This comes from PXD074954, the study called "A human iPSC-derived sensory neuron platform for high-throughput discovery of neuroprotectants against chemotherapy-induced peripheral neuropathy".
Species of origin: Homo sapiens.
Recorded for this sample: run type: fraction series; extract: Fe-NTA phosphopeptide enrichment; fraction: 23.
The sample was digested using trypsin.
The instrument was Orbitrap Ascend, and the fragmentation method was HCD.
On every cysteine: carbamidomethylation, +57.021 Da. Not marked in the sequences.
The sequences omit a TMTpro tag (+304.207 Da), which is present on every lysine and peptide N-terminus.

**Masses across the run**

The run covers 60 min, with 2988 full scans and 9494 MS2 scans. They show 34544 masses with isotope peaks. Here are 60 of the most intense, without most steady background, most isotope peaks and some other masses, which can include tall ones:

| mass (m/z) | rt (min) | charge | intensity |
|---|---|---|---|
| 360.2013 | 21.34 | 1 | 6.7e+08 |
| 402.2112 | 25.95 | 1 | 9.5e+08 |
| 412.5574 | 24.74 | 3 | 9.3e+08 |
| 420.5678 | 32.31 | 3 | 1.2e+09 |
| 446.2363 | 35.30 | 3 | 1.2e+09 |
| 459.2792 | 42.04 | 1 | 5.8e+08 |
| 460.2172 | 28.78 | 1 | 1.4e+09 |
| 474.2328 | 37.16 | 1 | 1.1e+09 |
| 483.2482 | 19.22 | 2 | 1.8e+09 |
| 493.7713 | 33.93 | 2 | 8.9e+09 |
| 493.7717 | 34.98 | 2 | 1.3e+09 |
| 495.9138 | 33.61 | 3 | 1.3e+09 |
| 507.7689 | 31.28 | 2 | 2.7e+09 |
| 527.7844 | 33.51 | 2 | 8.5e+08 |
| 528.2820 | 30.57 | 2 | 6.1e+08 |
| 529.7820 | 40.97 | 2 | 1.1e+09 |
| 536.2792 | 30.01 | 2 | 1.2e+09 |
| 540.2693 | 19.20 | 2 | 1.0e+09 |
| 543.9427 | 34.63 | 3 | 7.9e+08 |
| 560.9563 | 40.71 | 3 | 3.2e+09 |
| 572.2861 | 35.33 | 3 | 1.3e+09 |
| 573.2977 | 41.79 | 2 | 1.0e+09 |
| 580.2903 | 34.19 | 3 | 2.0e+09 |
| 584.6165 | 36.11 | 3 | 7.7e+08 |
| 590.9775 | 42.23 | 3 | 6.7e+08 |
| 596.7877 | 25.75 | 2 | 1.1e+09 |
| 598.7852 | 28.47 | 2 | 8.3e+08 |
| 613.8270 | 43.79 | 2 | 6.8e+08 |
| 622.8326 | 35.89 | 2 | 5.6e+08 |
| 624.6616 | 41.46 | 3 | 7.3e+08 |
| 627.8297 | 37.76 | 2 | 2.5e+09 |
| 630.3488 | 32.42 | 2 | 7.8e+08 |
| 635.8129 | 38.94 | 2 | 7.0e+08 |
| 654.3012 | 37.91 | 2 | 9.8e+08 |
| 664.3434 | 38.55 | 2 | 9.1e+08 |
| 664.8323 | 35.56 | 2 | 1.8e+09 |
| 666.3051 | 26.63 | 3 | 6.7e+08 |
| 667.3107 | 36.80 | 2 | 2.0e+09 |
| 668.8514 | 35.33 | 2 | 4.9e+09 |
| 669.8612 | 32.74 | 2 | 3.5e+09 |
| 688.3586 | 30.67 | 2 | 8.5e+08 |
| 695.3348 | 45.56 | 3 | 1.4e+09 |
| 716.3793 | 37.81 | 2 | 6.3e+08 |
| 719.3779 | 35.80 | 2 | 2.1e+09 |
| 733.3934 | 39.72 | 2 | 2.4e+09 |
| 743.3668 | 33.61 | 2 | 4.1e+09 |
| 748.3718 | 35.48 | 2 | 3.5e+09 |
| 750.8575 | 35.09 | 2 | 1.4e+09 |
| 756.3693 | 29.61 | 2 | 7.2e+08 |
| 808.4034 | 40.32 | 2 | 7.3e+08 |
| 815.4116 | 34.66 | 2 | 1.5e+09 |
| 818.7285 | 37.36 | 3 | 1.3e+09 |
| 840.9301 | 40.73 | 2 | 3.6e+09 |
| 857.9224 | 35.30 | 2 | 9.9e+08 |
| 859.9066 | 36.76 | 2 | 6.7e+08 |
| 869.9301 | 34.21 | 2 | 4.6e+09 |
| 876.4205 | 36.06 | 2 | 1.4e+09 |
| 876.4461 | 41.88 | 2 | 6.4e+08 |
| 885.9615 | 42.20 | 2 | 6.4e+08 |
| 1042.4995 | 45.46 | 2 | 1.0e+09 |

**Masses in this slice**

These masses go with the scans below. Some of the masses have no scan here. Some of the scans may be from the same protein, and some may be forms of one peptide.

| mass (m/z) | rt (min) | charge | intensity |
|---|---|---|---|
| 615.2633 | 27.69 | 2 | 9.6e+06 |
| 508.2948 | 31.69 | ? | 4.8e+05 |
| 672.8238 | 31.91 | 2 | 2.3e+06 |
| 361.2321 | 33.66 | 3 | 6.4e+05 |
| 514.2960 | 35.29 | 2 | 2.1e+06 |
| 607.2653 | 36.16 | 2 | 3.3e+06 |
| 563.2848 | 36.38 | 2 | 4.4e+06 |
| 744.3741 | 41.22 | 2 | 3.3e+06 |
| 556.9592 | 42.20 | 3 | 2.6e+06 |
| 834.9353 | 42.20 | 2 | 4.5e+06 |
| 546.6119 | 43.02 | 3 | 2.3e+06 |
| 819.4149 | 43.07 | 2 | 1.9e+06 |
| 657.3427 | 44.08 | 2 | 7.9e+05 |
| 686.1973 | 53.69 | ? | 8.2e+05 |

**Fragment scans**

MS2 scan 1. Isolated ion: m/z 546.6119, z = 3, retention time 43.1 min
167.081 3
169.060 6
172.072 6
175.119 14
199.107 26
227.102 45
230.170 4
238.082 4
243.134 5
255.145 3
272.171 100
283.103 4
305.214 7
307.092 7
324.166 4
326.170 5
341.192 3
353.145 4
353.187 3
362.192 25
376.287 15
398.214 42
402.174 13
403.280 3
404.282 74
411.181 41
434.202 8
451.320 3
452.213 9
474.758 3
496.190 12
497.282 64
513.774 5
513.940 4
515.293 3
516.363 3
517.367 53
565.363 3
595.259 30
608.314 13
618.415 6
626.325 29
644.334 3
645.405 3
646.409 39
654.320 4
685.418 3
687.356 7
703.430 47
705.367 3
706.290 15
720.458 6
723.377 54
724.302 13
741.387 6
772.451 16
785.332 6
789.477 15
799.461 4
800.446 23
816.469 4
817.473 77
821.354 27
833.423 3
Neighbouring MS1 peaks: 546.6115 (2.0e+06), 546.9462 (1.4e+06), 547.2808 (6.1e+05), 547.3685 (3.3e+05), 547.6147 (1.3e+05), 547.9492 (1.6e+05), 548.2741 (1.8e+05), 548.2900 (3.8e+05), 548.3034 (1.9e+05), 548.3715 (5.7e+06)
Ions assigned: 175.119 [y1], 272.171 [y2], 496.190 [y4], 595.259 [y5], 724.302 [y6], 821.354 [y7], 411.181 [y7²⁺], 404.282 [b1], 517.367 [b2], 646.409 [b3], 703.430 [b4], 817.473 [b5], 255.145 [y2-NH3], 341.192 [y3-H3PO4], 398.214 [y4-H3PO4], 497.282 [y5-H3PO4], 626.325 [y6-H3PO4], 706.290 [y6-H2O], 723.377 [y7-H3PO4], 362.192 [y7-H3PO4²⁺], 402.174 [y7-H2O²⁺], 685.418 [b4-H2O], 799.461 [b5-H2O], 800.446 [b5-NH3], 376.287 [a1], 618.415 [a3], 789.477 [a5], 172.072 [int(GN)], 199.107 [int(PE-CO)], 227.102 [int(PE)], 243.134 [int(LE)], 326.170 [int(PEV)], 305.214 [cleaved tag]
Call: VLEGNPEVGS[+79.9663]PR
Posterior probability: 99%

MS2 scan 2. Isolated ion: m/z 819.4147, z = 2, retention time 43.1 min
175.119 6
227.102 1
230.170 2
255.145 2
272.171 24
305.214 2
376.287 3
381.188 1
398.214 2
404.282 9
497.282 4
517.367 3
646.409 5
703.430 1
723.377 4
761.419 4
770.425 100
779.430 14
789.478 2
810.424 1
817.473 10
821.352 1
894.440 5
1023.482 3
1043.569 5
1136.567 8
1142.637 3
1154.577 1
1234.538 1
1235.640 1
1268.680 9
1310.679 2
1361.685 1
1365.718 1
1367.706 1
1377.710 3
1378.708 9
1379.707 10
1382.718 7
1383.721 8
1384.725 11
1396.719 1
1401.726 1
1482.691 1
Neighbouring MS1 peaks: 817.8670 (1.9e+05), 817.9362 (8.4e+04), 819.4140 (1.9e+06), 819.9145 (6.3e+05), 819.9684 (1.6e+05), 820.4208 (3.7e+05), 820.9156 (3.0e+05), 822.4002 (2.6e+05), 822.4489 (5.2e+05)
Same neutral mass as scan 1, in a different charge state and at about the same time. Recurring here: that scan's b1, b2, b3, b4, b5, y1, y2 and y7.
Ions assigned: 175.119 [y1], 272.171 [y2], 821.352 [y7], 1234.538 [y11], 404.282 [b1], 517.367 [b2], 646.409 [b3], 703.430 [b4], 817.473 [b5], 1043.569 [b7], 1142.637 [b8], 255.145 [y2-NH3], 398.214 [y4-H3PO4], 497.282 [y5-H3PO4], 723.377 [y7-H3PO4], 894.440 [y9-H3PO4], 1023.482 [y10-H3PO4], 1136.567 [y11-H3PO4], 1268.680 [b10-H3PO4], 376.287 [a1], 789.478 [a5], 770.425 [parent-H3PO4²⁺], 227.102 [int(PE)], 305.214 [cleaved tag]
Call: VLEGNPEVGS[+79.9663]PR
Posterior probability: 99%

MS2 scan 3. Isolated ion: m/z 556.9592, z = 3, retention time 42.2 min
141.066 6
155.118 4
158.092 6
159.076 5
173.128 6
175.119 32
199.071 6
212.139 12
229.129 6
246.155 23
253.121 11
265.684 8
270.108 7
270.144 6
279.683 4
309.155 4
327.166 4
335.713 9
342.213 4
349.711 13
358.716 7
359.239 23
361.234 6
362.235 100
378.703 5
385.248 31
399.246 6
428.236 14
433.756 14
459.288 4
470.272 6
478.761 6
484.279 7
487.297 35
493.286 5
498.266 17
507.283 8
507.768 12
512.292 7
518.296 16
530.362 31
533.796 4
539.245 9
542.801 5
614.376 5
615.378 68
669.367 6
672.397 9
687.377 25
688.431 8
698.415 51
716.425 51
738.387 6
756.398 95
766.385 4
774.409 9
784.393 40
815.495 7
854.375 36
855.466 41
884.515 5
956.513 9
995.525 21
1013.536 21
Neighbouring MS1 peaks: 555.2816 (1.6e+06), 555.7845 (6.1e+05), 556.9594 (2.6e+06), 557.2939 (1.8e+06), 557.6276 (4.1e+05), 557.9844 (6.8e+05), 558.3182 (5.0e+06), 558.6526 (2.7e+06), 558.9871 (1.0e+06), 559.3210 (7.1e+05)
Ions assigned: 175.119 [y1], 246.155 [y2], 359.239 [y3], 487.297 [y4], 687.377 [y6], 854.375 [y7], 362.235 [b1], 459.288 [b2], 615.378 [b4], 716.425 [b5], 815.495 [b6], 158.092 [y1-NH3], 229.129 [y2-NH3], 342.213 [y3-NH3], 470.272 [y4-NH3], 669.367 [y6-H2O], 756.398 [y7-H3PO4], 378.703 [y7-H3PO4²⁺], 855.466 [y8-H3PO4], 428.236 [y8-H3PO4²⁺], 956.513 [y9-H3PO4], 478.761 [y9-H3PO4²⁺], 1013.536 [y10-H3PO4], 698.415 [b5-H2O], 884.515 [b7-H3PO4], 530.362 [a3], 688.431 [a5], 141.066 [int(GT-H2O)], 159.076 [int(GT)]
Call: GPVGTVS[+79.9663]EAQLAR
Posterior probability: 99%

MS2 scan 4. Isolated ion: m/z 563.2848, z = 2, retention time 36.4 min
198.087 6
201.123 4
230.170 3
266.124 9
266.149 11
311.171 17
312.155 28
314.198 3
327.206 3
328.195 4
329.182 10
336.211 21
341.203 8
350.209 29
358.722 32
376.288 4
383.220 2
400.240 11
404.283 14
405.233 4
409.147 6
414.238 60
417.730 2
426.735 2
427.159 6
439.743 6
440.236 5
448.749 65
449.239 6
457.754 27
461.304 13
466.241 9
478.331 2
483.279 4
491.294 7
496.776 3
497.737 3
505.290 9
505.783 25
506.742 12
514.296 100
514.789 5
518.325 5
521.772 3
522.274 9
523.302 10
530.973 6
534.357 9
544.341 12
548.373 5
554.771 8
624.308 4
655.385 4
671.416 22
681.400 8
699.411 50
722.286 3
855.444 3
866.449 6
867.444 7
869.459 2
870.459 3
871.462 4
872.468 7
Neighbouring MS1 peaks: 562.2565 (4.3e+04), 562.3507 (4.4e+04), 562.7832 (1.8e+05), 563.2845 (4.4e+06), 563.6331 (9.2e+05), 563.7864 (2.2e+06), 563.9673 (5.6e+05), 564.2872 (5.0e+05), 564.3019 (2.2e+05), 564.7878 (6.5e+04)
Ions assigned: 427.159 [y3], 722.286 [y6], 404.283 [b1], 461.304 [b2], 699.411 [b4], 350.209 [b4²⁺], 414.238 [b5²⁺], 497.737 [b6²⁺], 201.123 [y2-H3PO4], 329.182 [y3-H3PO4], 409.147 [y3-H2O], 466.241 [y4-H3PO4], 624.308 [y6-H3PO4], 544.341 [b3-H2O], 681.400 [b4-H2O], 341.203 [b4-H2O²⁺], 405.233 [b5-H2O²⁺], 448.749 [b6-H3PO4²⁺], 376.288 [a1], 534.357 [a3], 671.416 [a4], 514.296 [parent-H3PO4²⁺], 554.771 [parent-NH3²⁺], 266.124 [int(HQ)]
Call: VGTHQS[+79.9663]L
Posterior probability: 99%

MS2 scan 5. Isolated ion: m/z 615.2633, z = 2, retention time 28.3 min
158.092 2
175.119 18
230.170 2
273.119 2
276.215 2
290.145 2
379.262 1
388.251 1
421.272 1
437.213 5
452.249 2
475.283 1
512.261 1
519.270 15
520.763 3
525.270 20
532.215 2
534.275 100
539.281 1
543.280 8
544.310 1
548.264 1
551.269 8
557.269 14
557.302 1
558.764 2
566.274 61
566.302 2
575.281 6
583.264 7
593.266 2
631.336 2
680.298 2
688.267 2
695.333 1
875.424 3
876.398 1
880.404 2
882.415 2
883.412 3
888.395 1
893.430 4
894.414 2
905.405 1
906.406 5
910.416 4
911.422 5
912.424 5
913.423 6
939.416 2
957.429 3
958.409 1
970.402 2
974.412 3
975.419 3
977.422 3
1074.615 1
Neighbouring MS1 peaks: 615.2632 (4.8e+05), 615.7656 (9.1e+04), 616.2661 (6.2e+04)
Ions assigned: 175.119 [y1], 290.145 [y2], 437.213 [y3], 452.249 [b1], 539.281 [b2], 158.092 [y1-NH3], 273.119 [y2-NH3], 593.266 [y5-H3PO4], 680.298 [y6-H3PO4], 475.283 [b2-CH4SO], 688.267 [b3-H2O], 695.333 [b4-H3PO4], 957.429 [b6-H3PO4], 566.274 [parent-H3PO4²⁺], 583.264 [parent-CH4SO²⁺]
Call: M[+15.9949]SS[+79.9663]SFDR
Posterior probability: 65%
Competing matches: M[+15.9949]SSS[+79.9663]FDR (30%)
The peaks do not settle the modification site.

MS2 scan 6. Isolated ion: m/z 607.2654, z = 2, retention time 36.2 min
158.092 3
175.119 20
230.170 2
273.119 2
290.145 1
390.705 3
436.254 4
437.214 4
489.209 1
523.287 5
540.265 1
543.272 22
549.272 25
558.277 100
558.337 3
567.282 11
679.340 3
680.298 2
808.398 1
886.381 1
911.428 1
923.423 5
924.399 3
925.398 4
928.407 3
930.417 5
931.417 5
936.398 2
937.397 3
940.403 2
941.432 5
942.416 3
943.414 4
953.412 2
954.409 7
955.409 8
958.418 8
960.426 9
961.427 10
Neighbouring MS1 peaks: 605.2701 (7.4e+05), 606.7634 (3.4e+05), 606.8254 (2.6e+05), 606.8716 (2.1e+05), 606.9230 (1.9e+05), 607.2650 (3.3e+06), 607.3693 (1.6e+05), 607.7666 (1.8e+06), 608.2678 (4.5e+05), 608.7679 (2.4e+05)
Ions assigned: 175.119 [y1], 290.145 [y2], 437.214 [y3], 436.254 [b1], 523.287 [b2], 158.092 [y1-NH3], 273.119 [y2-NH3], 680.298 [y6-H3PO4], 679.340 [b4-H3PO4], 941.432 [b6-H3PO4], 558.277 [parent-H3PO4²⁺]
Call: MSS[+79.9663]SFDR
Posterior probability: 50%
Competing matches: MSSS[+79.9663]FDR (50%)
The peaks do not settle the modification site.

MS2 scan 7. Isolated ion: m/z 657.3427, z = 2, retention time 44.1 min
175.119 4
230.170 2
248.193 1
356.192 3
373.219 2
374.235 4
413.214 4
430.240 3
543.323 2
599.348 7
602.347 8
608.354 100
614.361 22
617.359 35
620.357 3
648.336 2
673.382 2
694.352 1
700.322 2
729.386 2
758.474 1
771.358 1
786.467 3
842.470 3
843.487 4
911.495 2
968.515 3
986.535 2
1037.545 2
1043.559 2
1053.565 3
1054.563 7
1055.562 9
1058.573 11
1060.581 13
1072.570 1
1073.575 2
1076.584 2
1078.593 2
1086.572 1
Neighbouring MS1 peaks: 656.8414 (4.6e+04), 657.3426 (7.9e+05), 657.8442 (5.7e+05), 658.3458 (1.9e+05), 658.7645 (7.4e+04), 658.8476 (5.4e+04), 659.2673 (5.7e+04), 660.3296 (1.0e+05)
Ions assigned: 175.119 [y1], 373.219 [y3], 430.240 [y4], 543.323 [y5], 614.361 [y6], 729.386 [y7], 842.470 [y8], 700.322 [b3], 771.358 [b4], 356.192 [y3-NH3], 413.214 [y4-NH3], 602.347 [b3-H3PO4], 673.382 [b4-H3PO4], 786.467 [b5-H3PO4], 843.487 [b6-H3PO4], 608.354 [parent-H3PO4²⁺], 648.336 [parent-H2O²⁺]
Call: S[+79.9663]LDALGPTR
Posterior probability: 99%

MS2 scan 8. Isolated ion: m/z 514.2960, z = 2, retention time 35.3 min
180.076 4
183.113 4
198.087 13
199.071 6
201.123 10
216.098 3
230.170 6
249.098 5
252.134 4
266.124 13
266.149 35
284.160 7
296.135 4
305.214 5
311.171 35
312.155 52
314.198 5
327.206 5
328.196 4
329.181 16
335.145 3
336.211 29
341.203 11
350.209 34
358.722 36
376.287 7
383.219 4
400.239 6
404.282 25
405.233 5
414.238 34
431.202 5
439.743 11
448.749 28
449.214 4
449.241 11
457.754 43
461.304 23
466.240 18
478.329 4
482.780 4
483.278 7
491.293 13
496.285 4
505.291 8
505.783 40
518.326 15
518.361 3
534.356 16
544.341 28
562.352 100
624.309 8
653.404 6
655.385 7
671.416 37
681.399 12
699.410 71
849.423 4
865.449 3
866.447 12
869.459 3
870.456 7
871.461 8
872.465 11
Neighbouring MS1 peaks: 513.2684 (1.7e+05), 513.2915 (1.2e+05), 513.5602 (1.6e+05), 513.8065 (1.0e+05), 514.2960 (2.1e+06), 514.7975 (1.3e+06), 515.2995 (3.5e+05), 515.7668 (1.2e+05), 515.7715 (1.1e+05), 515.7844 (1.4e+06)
Relative to scan 4, the neutral mass is about 97.98 Da lighter. Recurring here: that scan's b1, b2, b4, b4²⁺ and b5²⁺. Shifted by that mass, divided by the ion's charge: scan 4's b6²⁺ to 448.749, y3 to 329.181, y6 to 624.309.
Ions assigned: 201.123 [y2], 329.181 [y3], 466.240 [y4], 624.309 [y6], 404.282 [b1], 461.304 [b2], 562.352 [b3], 699.410 [b4], 350.209 [b4²⁺], 414.238 [b5²⁺], 448.749 [b6²⁺], 183.113 [y2-H2O], 311.171 [y3-H2O], 312.155 [y3-NH3], 449.214 [y4-NH3], 544.341 [b3-H2O], 681.399 [b4-H2O], 341.203 [b4-H2O²⁺], 405.233 [b5-H2O²⁺], 439.743 [b6-H2O²⁺], 376.287 [a1], 534.356 [a3], 671.416 [a4], 505.291 [parent-H2O²⁺], 505.783 [parent-NH3²⁺], 180.076 [int(QS[-18.0106]-H2O)], 198.087 [int(QS[-18.0106])], 266.124 [int(HQ)], 296.135 [int(GTH)], 335.145 [int(HQS[-18.0106])], 305.214 [cleaved tag]
Call: VGTHQS[-18.0106]L
Posterior probability: 85%
Competing matches: other (15%)

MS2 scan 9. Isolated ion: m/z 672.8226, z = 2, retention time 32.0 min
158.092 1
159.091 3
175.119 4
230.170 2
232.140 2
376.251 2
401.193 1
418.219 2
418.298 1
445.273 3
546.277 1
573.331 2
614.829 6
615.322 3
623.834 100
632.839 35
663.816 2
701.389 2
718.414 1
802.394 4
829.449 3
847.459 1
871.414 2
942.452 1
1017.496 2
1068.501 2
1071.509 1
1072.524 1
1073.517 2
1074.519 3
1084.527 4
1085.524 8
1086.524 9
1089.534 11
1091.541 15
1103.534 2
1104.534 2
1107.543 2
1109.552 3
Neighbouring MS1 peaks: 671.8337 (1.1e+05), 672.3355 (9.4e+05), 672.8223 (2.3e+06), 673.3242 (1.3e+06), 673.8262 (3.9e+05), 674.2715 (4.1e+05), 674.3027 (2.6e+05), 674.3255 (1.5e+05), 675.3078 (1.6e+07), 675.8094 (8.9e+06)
Ions assigned: 175.119 [y1], 232.140 [y2], 418.219 [y3], 546.277 [y4], 802.394 [y6], 376.251 [b1], 158.092 [y1-NH3], 401.193 [y3-NH3], 871.414 [y7-H3PO4], 445.273 [b2-H3PO4], 573.331 [b3-H3PO4], 701.389 [b4-H3PO4], 829.449 [b5-H3PO4], 623.834 [parent-H3PO4²⁺], 663.816 [parent-H2O²⁺], 159.091 [immonium W]
Call: AS[+79.9663]QQQWGR
Posterior probability: 99%

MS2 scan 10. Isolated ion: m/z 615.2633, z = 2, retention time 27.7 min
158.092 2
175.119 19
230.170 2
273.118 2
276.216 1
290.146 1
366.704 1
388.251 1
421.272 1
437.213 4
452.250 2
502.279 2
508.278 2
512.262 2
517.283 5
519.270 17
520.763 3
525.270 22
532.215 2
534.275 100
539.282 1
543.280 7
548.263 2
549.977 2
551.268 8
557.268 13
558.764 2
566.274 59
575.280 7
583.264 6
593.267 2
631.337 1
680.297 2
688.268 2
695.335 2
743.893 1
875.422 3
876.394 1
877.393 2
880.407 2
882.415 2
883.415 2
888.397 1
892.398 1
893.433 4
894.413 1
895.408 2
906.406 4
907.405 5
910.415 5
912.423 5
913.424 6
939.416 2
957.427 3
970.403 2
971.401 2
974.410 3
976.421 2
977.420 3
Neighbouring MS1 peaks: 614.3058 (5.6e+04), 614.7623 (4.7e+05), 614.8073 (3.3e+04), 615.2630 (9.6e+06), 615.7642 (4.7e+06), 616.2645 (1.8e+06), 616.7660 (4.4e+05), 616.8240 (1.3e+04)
Ions assigned: 175.119 [y1], 290.146 [y2], 437.213 [y3], 452.250 [b1], 539.282 [b2], 158.092 [y1-NH3], 273.118 [y2-NH3], 593.267 [y5-H3PO4], 680.297 [y6-H3PO4], 688.268 [b3-H2O], 695.335 [b4-H3PO4], 957.427 [b6-H3PO4], 566.274 [parent-H3PO4²⁺], 583.264 [parent-CH4SO²⁺]
Call: M[+15.9949]SS[+79.9663]SFDR
Posterior probability: 65%
Competing matches: M[+15.9949]SSS[+79.9663]FDR (30%)
The peaks do not settle the modification site.

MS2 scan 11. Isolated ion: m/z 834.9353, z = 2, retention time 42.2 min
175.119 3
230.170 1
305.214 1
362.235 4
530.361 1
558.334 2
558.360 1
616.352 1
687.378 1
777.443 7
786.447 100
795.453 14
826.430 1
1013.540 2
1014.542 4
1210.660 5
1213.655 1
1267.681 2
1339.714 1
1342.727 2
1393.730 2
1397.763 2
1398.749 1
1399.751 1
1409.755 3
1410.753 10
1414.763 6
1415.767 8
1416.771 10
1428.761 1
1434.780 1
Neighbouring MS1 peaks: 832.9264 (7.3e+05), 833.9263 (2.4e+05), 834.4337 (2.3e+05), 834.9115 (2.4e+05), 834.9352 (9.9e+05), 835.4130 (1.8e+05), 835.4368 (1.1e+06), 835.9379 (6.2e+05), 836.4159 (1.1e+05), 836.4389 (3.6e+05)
Same neutral mass as scan 3, in a different charge state and at about the same time. The peaks in common include scan 3's b1, y1 and y6.
Ions assigned: 175.119 [y1], 558.334 [y5], 687.378 [y6], 362.235 [b1], 558.360 [b3], 530.361 [a3], 305.214 [cleaved tag]
Call: GPVGTVS[+79.9663]EAQLAR
Posterior probability: 50%
Competing matches: GPVGT[+79.9663]VSEAQLAR (40%)
The peaks do not settle the modification site.

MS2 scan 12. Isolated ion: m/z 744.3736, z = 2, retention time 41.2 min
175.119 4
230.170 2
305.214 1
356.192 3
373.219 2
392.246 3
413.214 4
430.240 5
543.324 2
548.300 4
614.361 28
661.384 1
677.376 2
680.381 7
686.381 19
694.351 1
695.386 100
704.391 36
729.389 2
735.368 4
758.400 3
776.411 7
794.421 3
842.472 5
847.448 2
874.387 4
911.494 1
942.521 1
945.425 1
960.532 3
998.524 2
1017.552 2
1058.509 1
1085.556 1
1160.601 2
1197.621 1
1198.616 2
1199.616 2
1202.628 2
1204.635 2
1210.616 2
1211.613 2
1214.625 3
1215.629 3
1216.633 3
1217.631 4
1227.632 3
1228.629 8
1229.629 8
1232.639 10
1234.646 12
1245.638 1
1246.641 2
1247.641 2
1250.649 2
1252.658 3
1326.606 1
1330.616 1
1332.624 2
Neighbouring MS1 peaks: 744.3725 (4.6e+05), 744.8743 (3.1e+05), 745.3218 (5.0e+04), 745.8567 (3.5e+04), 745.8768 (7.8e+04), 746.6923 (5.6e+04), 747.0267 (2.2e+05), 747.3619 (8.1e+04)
Against scan 7, this peptide measures about 174.06 Da heavier. Shared peaks include scan 7's y1, y3, y4, y5, y6, y7 and y8. Shifted by that mass: that scan's b3 to 874.387 (b5 here), b4 to 945.425 (b6 here).
Ions assigned: 175.119 [y1], 373.219 [y3], 430.240 [y4], 543.324 [y5], 614.361 [y6], 729.389 [y7], 842.472 [y8], 392.246 [b1], 874.387 [b5], 945.425 [b6], 1058.509 [b7], 356.192 [y3-NH3], 413.214 [y4-NH3], 911.494 [y9-H3PO4], 998.524 [y10-H3PO4], 548.300 [b3-H3PO4], 661.384 [b4-H3PO4], 776.411 [b5-H3PO4], 847.448 [b6-H3PO4], 960.532 [b7-H3PO4], 1017.552 [b8-H3PO4], 695.386 [parent-H3PO4²⁺], 735.368 [parent-H2O²⁺], 305.214 [cleaved tag]
Call: SSS[+79.9663]LDALGPTR
Posterior probability: 75%
Competing matches: SS[+79.9663]SLDALGPTR (25%)
The peaks do not settle the modification site.

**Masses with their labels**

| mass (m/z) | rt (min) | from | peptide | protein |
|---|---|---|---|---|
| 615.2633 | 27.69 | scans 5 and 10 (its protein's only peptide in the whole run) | M[+15.9949]SS[+79.9663]SFDR (site uncertain) | MYEF2 (rests on one peptide) |
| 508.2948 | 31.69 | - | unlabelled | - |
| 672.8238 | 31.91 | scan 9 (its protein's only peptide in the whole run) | AS[+79.9663]QQQWGR | STK33 (rests on one peptide) |
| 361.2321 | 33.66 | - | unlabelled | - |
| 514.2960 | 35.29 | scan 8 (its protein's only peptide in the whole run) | VGTHQS[-18.0106]L | BTN2A1 (or a close relative) (rests on one peptide) |
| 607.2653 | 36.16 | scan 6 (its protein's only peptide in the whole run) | MSS[+79.9663]SFDR (site uncertain) | MYEF2 (rests on one peptide) |
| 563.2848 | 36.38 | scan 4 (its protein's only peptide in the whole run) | VGTHQS[+79.9663]L | BTN2A1 (or a close relative) (rests on one peptide) |
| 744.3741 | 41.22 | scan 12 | SSS[+79.9663]LDALGPTR (site uncertain) | C1orf198 |
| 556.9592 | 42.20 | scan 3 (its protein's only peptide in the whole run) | GPVGTVS[+79.9663]EAQLAR | MYOF (rests on one peptide) |
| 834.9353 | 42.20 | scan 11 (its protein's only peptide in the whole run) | GPVGTVS[+79.9663]EAQLAR (site uncertain) | MYOF (rests on one peptide) |
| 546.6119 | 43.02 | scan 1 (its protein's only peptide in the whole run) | VLEGNPEVGS[+79.9663]PR | PELI3 (rests on one peptide) |
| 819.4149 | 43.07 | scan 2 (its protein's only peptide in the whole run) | VLEGNPEVGS[+79.9663]PR | PELI3 (rests on one peptide) |
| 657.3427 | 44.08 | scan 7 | S[+79.9663]LDALGPTR | C1orf198 |
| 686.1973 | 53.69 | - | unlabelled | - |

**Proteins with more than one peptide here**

- Scans 7 and 12: 2 peptides of Uncharacterized protein C1orf198 (C1orf198, Q9H425). These scans cover residues 173-183 of its 327 residues.